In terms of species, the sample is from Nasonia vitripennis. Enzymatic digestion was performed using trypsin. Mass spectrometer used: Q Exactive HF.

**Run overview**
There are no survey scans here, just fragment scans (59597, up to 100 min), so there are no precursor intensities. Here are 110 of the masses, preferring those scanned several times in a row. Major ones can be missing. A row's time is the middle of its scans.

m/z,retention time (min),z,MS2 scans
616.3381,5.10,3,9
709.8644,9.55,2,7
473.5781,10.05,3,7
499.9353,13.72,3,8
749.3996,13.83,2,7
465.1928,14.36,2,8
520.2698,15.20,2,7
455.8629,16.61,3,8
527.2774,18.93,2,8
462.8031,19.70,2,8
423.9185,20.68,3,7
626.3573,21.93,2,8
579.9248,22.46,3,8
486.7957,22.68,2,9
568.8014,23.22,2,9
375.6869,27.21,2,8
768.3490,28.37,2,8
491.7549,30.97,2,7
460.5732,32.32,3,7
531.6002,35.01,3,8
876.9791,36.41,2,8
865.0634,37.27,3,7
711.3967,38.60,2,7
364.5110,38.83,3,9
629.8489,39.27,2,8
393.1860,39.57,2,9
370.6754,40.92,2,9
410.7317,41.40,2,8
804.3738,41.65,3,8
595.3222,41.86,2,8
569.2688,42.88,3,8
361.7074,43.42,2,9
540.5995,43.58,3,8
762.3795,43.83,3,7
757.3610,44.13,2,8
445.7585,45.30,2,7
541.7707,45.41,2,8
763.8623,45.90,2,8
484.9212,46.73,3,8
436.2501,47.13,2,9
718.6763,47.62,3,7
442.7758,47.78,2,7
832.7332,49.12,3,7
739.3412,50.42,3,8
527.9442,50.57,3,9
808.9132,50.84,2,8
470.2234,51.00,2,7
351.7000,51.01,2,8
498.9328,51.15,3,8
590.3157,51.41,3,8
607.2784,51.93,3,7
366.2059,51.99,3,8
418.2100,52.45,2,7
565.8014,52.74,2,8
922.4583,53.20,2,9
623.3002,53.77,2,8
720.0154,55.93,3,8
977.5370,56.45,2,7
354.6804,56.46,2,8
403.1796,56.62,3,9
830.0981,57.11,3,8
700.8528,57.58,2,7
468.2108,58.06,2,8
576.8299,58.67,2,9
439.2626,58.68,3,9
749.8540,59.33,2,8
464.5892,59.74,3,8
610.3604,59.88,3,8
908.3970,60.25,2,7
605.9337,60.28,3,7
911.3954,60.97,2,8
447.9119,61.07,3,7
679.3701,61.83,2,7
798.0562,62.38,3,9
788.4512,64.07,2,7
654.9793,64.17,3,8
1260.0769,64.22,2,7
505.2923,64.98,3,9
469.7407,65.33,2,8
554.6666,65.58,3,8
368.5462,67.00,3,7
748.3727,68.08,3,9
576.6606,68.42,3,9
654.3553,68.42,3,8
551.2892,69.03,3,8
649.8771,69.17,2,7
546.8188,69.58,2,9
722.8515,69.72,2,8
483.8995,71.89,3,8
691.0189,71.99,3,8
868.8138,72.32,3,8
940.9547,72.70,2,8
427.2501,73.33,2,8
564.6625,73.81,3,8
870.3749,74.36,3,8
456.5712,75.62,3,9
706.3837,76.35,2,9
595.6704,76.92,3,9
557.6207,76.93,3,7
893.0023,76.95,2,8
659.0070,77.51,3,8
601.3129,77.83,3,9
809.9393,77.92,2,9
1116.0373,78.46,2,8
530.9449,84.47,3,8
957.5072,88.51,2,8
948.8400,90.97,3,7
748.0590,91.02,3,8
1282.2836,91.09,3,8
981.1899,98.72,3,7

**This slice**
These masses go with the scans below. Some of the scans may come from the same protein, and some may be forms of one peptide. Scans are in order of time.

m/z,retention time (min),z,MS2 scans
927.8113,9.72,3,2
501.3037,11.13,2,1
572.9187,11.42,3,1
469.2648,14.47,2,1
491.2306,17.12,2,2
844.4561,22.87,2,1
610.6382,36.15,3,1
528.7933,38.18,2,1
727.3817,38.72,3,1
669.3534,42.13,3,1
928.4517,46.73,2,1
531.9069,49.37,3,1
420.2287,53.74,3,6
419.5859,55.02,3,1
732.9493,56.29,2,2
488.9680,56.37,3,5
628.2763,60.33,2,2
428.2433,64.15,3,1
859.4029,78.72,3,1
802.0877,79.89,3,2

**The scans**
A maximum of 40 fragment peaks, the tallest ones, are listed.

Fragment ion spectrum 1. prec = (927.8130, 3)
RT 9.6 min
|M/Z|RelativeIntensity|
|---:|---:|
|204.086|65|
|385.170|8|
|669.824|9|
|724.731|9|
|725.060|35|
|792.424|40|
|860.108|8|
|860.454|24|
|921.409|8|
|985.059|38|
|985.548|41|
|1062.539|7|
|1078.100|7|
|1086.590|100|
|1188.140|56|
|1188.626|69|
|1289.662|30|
What each peak is: none
Sequence: no peptide assigned

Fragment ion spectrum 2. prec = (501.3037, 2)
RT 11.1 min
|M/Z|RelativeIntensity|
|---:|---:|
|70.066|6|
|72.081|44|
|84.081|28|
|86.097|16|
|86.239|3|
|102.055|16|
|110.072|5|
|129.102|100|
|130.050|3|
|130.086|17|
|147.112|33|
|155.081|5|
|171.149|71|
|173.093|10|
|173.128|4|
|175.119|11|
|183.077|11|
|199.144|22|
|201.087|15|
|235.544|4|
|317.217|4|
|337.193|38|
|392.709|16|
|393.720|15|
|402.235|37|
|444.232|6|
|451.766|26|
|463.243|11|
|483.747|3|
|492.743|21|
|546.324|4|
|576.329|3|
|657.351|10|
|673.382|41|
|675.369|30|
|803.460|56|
What each peak is: 129.102 is y1-H2O, 171.149 is a2, 803.460 is y7, 72.081 is immonium V, 402.235 is y7²⁺, 147.112 is y1, 675.369 is y6, 84.081 is immonium K-NH3, 451.766 is y8²⁺, 199.144 is b2, 130.086 is y1-NH3, 102.055 is immonium E, 86.097 is immonium L/I, 393.720 is y7-NH3²⁺, 657.351 is y6-H2O, 546.324 is y5, 317.217 is y3
Sequence: VVKEQTGLK (prob. 99%)
Protein: Transcription elongation factor SPT5 (A0A7M7H7R2)

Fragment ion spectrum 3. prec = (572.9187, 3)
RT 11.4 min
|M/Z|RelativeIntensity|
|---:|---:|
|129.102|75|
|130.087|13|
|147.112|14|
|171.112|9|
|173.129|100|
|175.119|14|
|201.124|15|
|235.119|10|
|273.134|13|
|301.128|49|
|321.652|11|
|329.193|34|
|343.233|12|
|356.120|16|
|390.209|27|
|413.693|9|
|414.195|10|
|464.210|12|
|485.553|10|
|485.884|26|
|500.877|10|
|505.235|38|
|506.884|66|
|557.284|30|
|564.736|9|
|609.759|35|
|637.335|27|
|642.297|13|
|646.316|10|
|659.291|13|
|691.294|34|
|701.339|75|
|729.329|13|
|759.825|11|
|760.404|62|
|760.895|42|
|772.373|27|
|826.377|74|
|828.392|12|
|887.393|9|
What each peak is: 826.377 is y8, 506.884 is y14³⁺, 505.235 is y5, 609.759 is y12²⁺, 691.294 is y13²⁺, 390.209 is y4, 175.119 is y1, 642.297 is y6, 659.291 is y13-CH4SO²⁺, 729.329 is y7, 464.210 is y9²⁺, 321.652 is y6²⁺, 759.825 is y14²⁺, 414.195 is y8²⁺+i, 171.112 is a2, 413.693 is y8²⁺
Sequence: TPHYGSM(ox)TPSHDAGSR (prob. 99%)
Protein: Transcription elongation factor SPT5 (A0A7M7H7R2)

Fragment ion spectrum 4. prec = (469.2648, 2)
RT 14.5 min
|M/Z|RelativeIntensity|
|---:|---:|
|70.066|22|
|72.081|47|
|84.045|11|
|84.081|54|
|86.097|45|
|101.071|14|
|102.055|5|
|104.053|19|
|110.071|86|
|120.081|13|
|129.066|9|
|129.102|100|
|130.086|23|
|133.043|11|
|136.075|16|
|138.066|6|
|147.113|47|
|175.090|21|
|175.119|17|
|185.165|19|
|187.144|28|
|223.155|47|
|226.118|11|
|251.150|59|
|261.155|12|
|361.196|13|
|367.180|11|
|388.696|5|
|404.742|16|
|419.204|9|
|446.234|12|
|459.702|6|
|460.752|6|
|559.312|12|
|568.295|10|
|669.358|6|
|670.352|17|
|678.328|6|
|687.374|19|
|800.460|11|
What each peak is: 129.102 is y1-H2O, 110.071 is immonium H, 251.150 is b2, 84.081 is immonium K-NH3, 147.113 is y1, 223.155 is a2, 86.097 is immonium L/I, 130.086 is y1-NH3, 687.374 is y7, 670.352 is y7-NH3, 101.071 is immonium Q, 361.196 is b3-H2O, 261.155 is y2, 446.234 is y5, 559.312 is y6, 800.460 is y8, 84.045 is immonium Q-NH3, 129.066 is AG internal, 460.752 is prec-NH3²⁺
Sequence: HLQLAGGNK (prob. 99%)
Protein: Transcription elongation factor SPT5 (A0A7M7H7R2)

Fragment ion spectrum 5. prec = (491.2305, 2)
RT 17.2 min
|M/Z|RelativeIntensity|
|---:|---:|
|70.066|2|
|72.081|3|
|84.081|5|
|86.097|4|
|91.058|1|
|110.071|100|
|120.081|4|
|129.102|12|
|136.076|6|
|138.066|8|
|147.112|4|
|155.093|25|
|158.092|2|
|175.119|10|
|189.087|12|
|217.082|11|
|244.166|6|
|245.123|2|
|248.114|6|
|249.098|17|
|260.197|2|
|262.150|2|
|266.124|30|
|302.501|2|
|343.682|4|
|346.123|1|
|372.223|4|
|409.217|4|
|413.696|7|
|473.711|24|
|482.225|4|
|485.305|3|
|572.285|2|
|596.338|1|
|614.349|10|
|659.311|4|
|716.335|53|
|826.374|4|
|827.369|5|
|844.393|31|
What each peak is: 110.071 is immonium H, 716.335 is y6, 844.393 is y7, 266.124 is b2, 249.098 is b2-NH3, 175.119 is y1, 413.696 is y7-H2O²⁺, 248.114 is b2-H2O, 136.076 is immonium Y, 827.369 is y7-NH3, 482.225 is prec-H2O²⁺, 659.311 is y5, 120.081 is immonium F, 409.217 is y3, 826.374 is y7-H2O, 262.150 is y2, 572.285 is y4, 245.123 is y2-NH3, 158.092 is y1-NH3
Sequence: HQGSYFSR (prob. 99%)
Protein: Eukaryotic translation initiation factor 3 subunit C (A0A7M7QF20)

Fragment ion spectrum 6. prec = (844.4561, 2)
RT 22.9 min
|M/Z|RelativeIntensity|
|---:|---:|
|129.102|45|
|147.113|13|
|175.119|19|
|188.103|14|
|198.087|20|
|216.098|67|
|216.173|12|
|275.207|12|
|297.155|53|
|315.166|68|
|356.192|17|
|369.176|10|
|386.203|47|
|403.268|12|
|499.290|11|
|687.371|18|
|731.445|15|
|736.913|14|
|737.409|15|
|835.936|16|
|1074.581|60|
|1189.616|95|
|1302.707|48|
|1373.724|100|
What each peak is: 1373.724 is y12, 1189.616 is y10, 315.166 is b3, 216.098 is b2, 1074.581 is y9, 297.155 is b3-H2O, 1302.707 is y11, 386.203 is b4, 129.102 is y1-H2O, 198.087 is b2-H2O, 687.371 is y12²⁺, 835.936 is prec-NH3²⁺, 731.445 is y6, 737.409 is y13²⁺+i, 188.103 is a2, 736.913 is y13²⁺, 147.113 is y1, 403.268 is y3, 275.207 is y2, 499.290 is b5, 369.176 is b4-NH3
Sequence: NTVALDSQQNTIQKK (prob. 99%)
Protein: Transcription elongation factor SPT5 (A0A7M7H7R2)

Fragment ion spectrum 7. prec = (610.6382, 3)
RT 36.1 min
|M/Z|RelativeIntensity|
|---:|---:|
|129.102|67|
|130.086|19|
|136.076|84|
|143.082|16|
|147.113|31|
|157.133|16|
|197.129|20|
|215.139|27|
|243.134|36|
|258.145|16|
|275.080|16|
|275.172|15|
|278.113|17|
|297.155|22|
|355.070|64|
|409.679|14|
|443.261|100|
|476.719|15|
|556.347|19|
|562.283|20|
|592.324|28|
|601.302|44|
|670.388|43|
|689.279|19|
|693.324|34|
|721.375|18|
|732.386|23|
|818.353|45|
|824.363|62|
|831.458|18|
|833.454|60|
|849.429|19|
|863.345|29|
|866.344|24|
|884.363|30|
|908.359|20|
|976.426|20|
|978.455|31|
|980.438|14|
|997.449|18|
What each peak is: 443.261 is y4, 136.076 is immonium Y, 129.102 is a2, 833.454 is y7, 670.388 is y6, 147.113 is y1, 884.363 is b8, 297.155 is PAQ internal, 130.086 is y1-NH3, 556.347 is y5, 997.449 is b9, 278.113 is YN internal, 258.145 is y2-NH3, 275.172 is y2, 980.438 is b9-NH3
Sequence: GVHQC(cam)TNSLYNLPAQK (prob. 90%)
Protein: Protein Skeletor (A0A7M7IV89)

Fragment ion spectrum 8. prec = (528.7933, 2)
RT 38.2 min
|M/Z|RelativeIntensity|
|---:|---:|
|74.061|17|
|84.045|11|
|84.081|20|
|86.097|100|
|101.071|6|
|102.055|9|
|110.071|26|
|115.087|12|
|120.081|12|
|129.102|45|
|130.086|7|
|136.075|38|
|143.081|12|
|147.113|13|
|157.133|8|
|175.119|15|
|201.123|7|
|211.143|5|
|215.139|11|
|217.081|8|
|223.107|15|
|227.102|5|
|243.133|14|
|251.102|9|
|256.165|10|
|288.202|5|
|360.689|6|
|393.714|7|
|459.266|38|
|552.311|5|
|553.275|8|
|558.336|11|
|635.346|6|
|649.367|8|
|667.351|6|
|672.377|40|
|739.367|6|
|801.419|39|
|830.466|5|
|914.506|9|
What each peak is: 86.097 is immonium L/I, 672.377 is y6, 801.419 is y7, 459.266 is y4, 175.119 is y1, 243.133 is IE internal, 143.081 is b2, 115.087 is a2, 215.139 is IE-CO internal, 558.336 is y5, 84.045 is immonium E-H2O, 256.165 is b3, 914.506 is y8, 102.055 is immonium E, 288.202 is y2
Sequence: AAIENVGNLR (prob. 99%)
Protein: Transcription elongation factor SPT5 (A0A7M7H7R2)

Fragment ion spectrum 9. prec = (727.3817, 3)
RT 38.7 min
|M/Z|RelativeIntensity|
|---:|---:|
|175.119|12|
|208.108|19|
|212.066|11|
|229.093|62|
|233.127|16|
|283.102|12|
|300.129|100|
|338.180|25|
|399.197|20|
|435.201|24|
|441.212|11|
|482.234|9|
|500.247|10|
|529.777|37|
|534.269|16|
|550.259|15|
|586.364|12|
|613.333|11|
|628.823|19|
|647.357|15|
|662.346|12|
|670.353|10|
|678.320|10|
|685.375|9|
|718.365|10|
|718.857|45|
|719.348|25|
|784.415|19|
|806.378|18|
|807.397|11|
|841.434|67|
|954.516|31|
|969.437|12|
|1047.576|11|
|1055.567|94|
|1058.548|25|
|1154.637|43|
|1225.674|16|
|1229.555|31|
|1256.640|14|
What each peak is: 175.119 is y1, 586.364 is y6, 1047.576 is y11
Sequence: TKENEDKSSISSSSLAVGLAR via the M+1 peak (prob. 60%)
Protein: diphthine methyl ester synthase (100120480, A0A7M7M255), if the peptide is right

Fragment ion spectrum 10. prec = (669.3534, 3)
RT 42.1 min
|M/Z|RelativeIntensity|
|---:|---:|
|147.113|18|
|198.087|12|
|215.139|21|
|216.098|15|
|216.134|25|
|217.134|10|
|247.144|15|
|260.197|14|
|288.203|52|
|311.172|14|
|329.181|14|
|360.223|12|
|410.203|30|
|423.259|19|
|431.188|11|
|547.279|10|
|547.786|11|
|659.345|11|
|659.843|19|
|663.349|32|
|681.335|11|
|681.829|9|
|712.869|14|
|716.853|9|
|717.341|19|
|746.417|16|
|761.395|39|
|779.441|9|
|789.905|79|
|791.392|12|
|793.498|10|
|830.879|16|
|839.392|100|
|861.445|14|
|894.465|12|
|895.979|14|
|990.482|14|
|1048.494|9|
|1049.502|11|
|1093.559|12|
What each peak is: 789.905 is y15²⁺, 761.395 is y14²⁺, 663.349 is prec-H2O³⁺, 147.113 is y1, 216.098 is b2, 895.979 is y17²⁺, 311.172 is b3-H2O, 712.869 is y13²⁺, 329.181 is b3, 791.392 is b8-NH3, 198.087 is b2-H2O, 360.223 is y4, 547.786 is y10-NH3²⁺
Sequence: QSLVGPPESMREHVVAAAK (prob. 90%)
Protein: Eukaryotic translation initiation factor 3 subunit C (A0A7M7QF20)

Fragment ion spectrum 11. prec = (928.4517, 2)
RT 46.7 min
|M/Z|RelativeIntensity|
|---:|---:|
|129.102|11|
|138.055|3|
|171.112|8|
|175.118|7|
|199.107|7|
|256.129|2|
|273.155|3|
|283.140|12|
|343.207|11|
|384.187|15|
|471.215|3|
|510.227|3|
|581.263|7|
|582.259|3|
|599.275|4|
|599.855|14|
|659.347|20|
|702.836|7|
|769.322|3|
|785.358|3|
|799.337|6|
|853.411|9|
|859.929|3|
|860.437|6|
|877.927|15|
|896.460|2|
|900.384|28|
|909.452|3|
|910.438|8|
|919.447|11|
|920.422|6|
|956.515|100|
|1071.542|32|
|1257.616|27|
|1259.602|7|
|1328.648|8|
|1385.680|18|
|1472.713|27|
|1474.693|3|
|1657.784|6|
What each peak is: 956.515 is y9, 1071.542 is y10, 900.384 is b9, 1257.616 is y11, 1472.713 is y14, 659.347 is y6, 1385.680 is y13, 877.927 is y17²⁺, 384.187 is b4, 283.140 is PGQ internal, 919.447 is prec-H2O²⁺, 343.207 is y3, 1328.648 is y12, 171.112 is a2, 581.263 is b7-H2O, 199.107 is b2, 175.118 is y1, 1657.784 is y16, 599.275 is b7, 471.215 is b5, 510.227 is b6-H2O, 582.259 is b7-NH3, 785.358 is b8, 256.129 is b3
Sequence: TPGQSGAWDPTVTNTPAR (prob. 99%)
Protein: Transcription elongation factor SPT5 (A0A7M7H7R2)

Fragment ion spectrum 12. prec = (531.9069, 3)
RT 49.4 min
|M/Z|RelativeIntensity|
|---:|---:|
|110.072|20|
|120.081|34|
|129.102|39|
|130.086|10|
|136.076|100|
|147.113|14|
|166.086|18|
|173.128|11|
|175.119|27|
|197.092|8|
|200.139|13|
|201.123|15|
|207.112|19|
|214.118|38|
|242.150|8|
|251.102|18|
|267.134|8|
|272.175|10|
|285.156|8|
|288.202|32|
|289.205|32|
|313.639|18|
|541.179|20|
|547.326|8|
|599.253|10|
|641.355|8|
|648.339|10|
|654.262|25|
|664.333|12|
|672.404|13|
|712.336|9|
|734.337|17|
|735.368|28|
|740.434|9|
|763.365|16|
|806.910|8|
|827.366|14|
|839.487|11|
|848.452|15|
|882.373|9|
What each peak is: 129.102 is y1-H2O, 654.262 is b6, 110.072 is immonium H, 541.179 is b5, 763.365 is y7-CH4SO, 147.113 is y1, 827.366 is y7, 648.339 is y6-CH4SO, 130.086 is y1-NH3, 599.253 is y5, 882.373 is b8, 712.336 is y6
Sequence: DAHGC(cam)LLDLM(ox)M(ox)TGK (prob. 90%)
Protein: Eukaryotic translation initiation factor 3 subunit C (A0A7M7QF20)

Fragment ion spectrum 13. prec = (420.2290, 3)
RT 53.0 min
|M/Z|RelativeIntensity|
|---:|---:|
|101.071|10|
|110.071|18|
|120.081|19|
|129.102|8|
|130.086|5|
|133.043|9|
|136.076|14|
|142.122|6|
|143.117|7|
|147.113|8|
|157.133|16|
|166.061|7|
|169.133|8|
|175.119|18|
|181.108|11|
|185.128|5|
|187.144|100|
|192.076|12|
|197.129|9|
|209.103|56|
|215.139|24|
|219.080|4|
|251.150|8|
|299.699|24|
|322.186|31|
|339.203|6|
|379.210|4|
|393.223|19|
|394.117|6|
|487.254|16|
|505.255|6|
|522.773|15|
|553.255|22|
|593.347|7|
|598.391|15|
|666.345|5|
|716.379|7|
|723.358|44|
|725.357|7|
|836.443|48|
What each peak is: 187.144 is a2, 209.103 is AH internal, 836.443 is y7, 723.358 is y6, 322.186 is y2, 215.139 is b2, 553.255 is y4, 120.081 is immonium F, 393.223 is y3, 110.071 is immonium H, 175.119 is y1, 157.133 is IA-CO internal, 487.254 is y8²⁺, 522.773 is y9²⁺, 181.108 is AH-CO internal, 197.129 is b2-H2O, 133.043 is immonium C(cam), 251.150 is HL internal, 185.128 is IA internal, 379.210 is AHLG internal
Sequence: TIAHLGLC(cam)AFR (prob. 99%)
Protein: Eukaryotic translation initiation factor 3 subunit C (A0A7M7QF20)

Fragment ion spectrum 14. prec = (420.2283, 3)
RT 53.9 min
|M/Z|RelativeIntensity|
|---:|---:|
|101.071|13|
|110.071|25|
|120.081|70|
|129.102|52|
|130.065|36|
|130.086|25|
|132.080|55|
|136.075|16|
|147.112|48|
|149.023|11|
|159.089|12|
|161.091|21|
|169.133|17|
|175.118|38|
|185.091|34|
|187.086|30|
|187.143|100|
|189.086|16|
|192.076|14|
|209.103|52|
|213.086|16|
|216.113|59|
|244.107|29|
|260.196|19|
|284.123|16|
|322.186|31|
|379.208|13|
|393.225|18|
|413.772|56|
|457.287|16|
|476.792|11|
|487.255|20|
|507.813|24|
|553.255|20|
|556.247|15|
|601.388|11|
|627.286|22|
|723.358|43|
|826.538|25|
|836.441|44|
The same precursor as scan 13. The peaks in common include that scan's y1, y2, y3, y4, y6, y7 and y8²⁺.
What each peak is: 187.143 is a2, 120.081 is immonium F, 836.441 is y7, 723.358 is y6, 175.118 is y1, 322.186 is y2, 110.071 is immonium H, 553.255 is y4, 487.255 is y8²⁺, 393.225 is y3, 379.208 is AHLG internal
Sequence: TIAHLGLC(cam)AFR (prob. 99%)
Protein: Eukaryotic translation initiation factor 3 subunit C (A0A7M7QF20)

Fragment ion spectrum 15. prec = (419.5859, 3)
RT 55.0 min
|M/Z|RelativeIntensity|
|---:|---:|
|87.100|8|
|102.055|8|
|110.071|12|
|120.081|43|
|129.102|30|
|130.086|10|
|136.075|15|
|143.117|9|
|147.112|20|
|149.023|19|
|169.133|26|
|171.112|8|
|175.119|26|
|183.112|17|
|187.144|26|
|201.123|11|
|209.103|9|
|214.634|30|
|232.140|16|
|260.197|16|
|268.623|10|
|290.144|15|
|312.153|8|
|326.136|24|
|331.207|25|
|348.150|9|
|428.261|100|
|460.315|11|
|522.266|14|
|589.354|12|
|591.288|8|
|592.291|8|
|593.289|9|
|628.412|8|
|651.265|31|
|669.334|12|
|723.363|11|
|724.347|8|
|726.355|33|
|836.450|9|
What each peak is: 129.102 is y1-H2O, 187.144 is y3²⁺, 147.112 is y1, 260.197 is y2, 589.354 is y5, 460.315 is y4, 130.086 is y1-NH3, 102.055 is immonium E
Sequence: VKEPTLESILK (prob. 90%)
Protein: diphthine methyl ester synthase (100120480, A0A7M7M255)

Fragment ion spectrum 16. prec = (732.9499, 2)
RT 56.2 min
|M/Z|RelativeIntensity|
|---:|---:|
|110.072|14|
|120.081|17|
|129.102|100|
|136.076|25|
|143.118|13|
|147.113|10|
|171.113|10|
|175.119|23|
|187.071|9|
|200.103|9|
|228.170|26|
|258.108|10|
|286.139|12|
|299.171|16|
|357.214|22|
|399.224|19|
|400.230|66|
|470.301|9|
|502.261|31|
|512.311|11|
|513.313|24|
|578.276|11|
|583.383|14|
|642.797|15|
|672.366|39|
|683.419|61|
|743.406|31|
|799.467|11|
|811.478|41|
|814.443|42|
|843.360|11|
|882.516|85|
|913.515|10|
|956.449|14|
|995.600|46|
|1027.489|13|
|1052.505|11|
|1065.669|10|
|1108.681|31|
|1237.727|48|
What each peak is: 882.516 is y8, 400.230 is y3, 683.419 is y6, 1237.727 is y11, 995.600 is y9, 811.478 is y7, 1108.681 is y10, 228.170 is b2, 513.313 is y4, 175.119 is y1, 357.214 is b3, 299.171 is QGL internal, 583.383 is b5, 143.118 is GL-CO internal, 171.113 is GL internal, 1065.669 is b10, 200.103 is AQ internal, 470.301 is b4
Sequence: VKELLAQGLLPQR (prob. 99%)
Protein: Eukaryotic translation initiation factor 3 subunit C (A0A7M7QF20)

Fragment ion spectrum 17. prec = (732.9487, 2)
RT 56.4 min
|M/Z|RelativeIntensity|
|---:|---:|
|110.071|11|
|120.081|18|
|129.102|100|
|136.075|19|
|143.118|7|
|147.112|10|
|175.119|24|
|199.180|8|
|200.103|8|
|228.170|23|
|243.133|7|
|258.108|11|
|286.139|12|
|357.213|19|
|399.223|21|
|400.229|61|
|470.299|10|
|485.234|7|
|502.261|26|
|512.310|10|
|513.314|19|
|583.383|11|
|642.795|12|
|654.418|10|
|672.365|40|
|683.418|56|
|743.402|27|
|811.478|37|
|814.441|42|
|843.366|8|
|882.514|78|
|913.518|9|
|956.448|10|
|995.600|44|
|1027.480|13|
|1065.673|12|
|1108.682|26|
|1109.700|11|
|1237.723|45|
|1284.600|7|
The same precursor as scan 16 and at about the same time. Shared peaks include that scan's y3, y4, y6, y7, y8, y9, y10 and y11.
What each peak is: 882.514 is y8, 400.229 is y3, 683.418 is y6, 1237.723 is y11, 995.600 is y9, 811.478 is y7, 1108.682 is y10, 175.119 is y1, 228.170 is b2, 357.213 is b3, 513.314 is y4, 1065.673 is b10, 583.383 is b5, 470.299 is b4, 654.418 is b6, 200.103 is AQ internal, 243.133 is EL internal
Sequence: VKELLAQGLLPQR (prob. 99%)
Protein: Eukaryotic translation initiation factor 3 subunit C (A0A7M7QF20)

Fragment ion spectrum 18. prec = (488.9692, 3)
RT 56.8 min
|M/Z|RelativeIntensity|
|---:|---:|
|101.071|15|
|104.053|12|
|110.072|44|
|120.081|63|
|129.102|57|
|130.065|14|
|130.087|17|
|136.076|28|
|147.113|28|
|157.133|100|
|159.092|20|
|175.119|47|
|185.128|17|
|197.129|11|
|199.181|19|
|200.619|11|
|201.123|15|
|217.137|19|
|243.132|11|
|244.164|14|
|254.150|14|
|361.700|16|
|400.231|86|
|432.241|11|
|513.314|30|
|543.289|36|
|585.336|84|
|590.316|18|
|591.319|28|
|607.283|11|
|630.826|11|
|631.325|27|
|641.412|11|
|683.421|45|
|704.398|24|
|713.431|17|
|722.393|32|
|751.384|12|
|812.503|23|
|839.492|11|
The same neutral mass as scan 16, at another charge. Shared peaks include scan 16's y1, y3, y4 and y6.
What each peak is: 400.231 is y3, 175.119 is y1, 683.421 is y6, 513.314 is y4, 101.071 is immonium Q, 839.492 is b8, 200.619 is y3²⁺
Sequence: VKELLAQGLLPQR (prob. 90%)
Protein: Eukaryotic translation initiation factor 3 subunit C (A0A7M7QF20)

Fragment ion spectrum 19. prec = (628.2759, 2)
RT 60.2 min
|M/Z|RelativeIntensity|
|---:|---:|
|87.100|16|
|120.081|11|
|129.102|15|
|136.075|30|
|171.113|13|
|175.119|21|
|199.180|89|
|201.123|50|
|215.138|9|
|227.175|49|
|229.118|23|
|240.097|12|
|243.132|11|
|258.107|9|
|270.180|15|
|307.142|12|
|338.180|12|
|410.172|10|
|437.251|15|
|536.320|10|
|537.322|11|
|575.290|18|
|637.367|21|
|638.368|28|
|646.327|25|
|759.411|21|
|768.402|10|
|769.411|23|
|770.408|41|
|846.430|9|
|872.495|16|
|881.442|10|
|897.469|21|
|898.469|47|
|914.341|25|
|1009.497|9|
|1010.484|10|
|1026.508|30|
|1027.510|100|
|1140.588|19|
What each peak is: none
Sequence: not identified

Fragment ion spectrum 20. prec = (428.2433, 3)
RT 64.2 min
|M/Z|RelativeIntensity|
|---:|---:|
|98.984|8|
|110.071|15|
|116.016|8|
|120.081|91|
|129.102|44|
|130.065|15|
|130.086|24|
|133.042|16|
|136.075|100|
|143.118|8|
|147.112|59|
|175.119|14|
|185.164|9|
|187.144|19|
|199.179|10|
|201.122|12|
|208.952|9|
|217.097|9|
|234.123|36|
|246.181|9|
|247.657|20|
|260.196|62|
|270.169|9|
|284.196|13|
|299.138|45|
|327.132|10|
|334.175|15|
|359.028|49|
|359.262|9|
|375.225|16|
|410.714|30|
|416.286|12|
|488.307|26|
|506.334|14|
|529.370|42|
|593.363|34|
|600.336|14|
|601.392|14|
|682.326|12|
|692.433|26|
What each peak is: 260.196 is y2, 147.112 is y1, 129.102 is y1-H2O, 488.307 is y4, 130.086 is y1-NH3, 375.225 is y3, 133.042 is immonium C(cam), 110.071 is immonium H, 601.392 is y5, 682.326 is b6, 143.118 is a2
Sequence: GLHTLC(cam)LLDIK (prob. 99%)
Protein: diphthine methyl ester synthase (100120480, A0A7M7M255)

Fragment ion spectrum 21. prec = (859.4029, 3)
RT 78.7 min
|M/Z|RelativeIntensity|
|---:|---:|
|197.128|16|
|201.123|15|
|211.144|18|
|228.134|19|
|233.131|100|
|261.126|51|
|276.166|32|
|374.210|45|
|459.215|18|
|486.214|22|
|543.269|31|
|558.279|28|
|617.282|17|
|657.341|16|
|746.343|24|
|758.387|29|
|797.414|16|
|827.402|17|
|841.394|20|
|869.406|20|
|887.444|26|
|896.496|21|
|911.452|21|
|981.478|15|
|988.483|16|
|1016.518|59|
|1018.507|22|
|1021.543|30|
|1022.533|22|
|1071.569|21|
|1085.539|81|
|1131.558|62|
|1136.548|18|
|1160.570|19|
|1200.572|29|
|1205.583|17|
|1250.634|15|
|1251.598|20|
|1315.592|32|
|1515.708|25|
What each peak is: 233.131 is a2, 1085.539 is y9, 261.126 is b2, 374.210 is b3, 1315.592 is y11, 543.269 is y9²⁺, 1021.543 is y9-CH4SO, 1200.572 is y10, 758.387 is y6, 558.279 is y4, 887.444 is y7, 1515.708 is y13, 746.343 is b6, 1251.598 is y11-CH4SO, 228.134 is IN internal, 459.215 is y3, 197.128 is b2-CH4SO, 988.483 is y8, 657.341 is y5, 201.123 is SL internal
Sequence: M(ox)IINEELMASLDDPTETVVM(ox)HR (prob. 99%)
Protein: Eukaryotic translation initiation factor 3 subunit C (A0A7M7QF20)

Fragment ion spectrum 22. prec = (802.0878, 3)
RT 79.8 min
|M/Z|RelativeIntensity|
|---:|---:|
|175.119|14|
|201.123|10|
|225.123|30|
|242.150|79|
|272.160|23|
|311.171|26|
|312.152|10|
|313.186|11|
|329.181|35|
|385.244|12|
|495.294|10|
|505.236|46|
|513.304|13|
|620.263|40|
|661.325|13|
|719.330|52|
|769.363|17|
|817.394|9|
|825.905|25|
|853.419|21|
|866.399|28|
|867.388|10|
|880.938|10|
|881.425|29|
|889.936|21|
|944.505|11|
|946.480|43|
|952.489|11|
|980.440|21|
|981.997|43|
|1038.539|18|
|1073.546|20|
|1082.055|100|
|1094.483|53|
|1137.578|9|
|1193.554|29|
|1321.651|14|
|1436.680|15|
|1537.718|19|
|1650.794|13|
What each peak is: 1082.055 is y19²⁺, 242.150 is b2, 1094.483 is y9, 719.330 is y6, 505.236 is y4, 981.997 is y17²⁺, 946.480 is y16²⁺, 620.263 is y5, 329.181 is b3, 225.123 is b2-NH3, 881.425 is y15-NH3²⁺, 1193.554 is y10, 866.399 is y7, 311.171 is b3-H2O, 825.905 is y14²⁺, 272.160 is SLA internal, 980.440 is y8, 889.936 is y15²⁺, 1073.546 is y19-NH3²⁺, 1537.718 is y13, 1038.539 is y18²⁺, 769.363 is y13²⁺, 1436.680 is y12, 1321.651 is y11, 175.119 is y1, 661.325 is y11²⁺, 513.304 is b5, 1650.794 is y14, 385.244 is SLAL internal, 313.186 is ALQ internal, 312.152 is b3-NH3, 495.294 is b5-H2O, 880.938 is y15-H2O²⁺, 201.123 is SL internal, 1137.578 is y20-NH3²⁺, 817.394 is y14-NH3²⁺
Sequence: LQSLALQLTDKVNNFVDSNER (prob. 99%)
Protein: Eukaryotic translation initiation factor 3 subunit C (A0A7M7QF20)

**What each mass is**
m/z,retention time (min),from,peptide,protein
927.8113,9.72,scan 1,not assigned,-
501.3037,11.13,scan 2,VVKEQTGLK,Transcription elongation factor SPT5 (A0A7M7H7R2)
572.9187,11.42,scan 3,TPHYGSM(ox)TPSHDAGSR,Transcription elongation factor SPT5 (A0A7M7H7R2)
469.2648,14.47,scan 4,HLQLAGGNK,Transcription elongation factor SPT5 (A0A7M7H7R2)
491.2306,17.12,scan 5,HQGSYFSR,Eukaryotic translation initiation factor 3 subunit C (A0A7M7QF20)
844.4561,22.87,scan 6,NTVALDSQQNTIQKK,Transcription elongation factor SPT5 (A0A7M7H7R2)
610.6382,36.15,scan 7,GVHQC(cam)TNSLYNLPAQK,Protein Skeletor (A0A7M7IV89)
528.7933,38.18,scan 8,AAIENVGNLR,Transcription elongation factor SPT5 (A0A7M7H7R2)
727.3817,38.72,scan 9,TKENEDKSSISSSSLAVGLAR via the M+1 peak (uncertain),"diphthine methyl ester synthase (A0A7M7M255), if the peptide is right"
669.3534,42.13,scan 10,QSLVGPPESMREHVVAAAK,Eukaryotic translation initiation factor 3 subunit C (A0A7M7QF20)
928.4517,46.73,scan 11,TPGQSGAWDPTVTNTPAR,Transcription elongation factor SPT5 (A0A7M7H7R2)
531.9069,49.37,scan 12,DAHGC(cam)LLDLM(ox)M(ox)TGK,Eukaryotic translation initiation factor 3 subunit C (A0A7M7QF20)
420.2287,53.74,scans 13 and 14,TIAHLGLC(cam)AFR,Eukaryotic translation initiation factor 3 subunit C (A0A7M7QF20)
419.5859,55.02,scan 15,VKEPTLESILK,diphthine methyl ester synthase (A0A7M7M255)
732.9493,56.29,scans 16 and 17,VKELLAQGLLPQR,Eukaryotic translation initiation factor 3 subunit C (A0A7M7QF20)
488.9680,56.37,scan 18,VKELLAQGLLPQR,Eukaryotic translation initiation factor 3 subunit C (A0A7M7QF20)
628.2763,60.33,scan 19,not assigned,-
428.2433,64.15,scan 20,GLHTLC(cam)LLDIK,diphthine methyl ester synthase (A0A7M7M255)
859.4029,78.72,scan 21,M(ox)IINEELMASLDDPTETVVM(ox)HR,Eukaryotic translation initiation factor 3 subunit C (A0A7M7QF20)
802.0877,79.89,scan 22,LQSLALQLTDKVNNFVDSNER,Eukaryotic translation initiation factor 3 subunit C (A0A7M7QF20)

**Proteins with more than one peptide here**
- Scans 2, 3, 4, 6, 8 and 11: 6 peptides of Transcription elongation factor SPT5 (A0A7M7H7R2). These scans cover residues 314-323, 343-351, 670-684, 729-737 and 896-929 of its 1159 residues.
- Scans 5, 10, 12, 13, 14, 16, 17, 18, 21 and 22: 7 peptides of Eukaryotic translation initiation factor 3 subunit C (A0A7M7QF20). These scans cover residues 576-586, 592-618, 688-706, 789-810, 816-836 and 842-849 of its 886 residues.
- Scans 15 and 20: 2 peptides of diphthine methyl ester synthase (100120480, A0A7M7M255). These scans cover residues 156-177 of its 283 residues. Scan 9 may belong here too.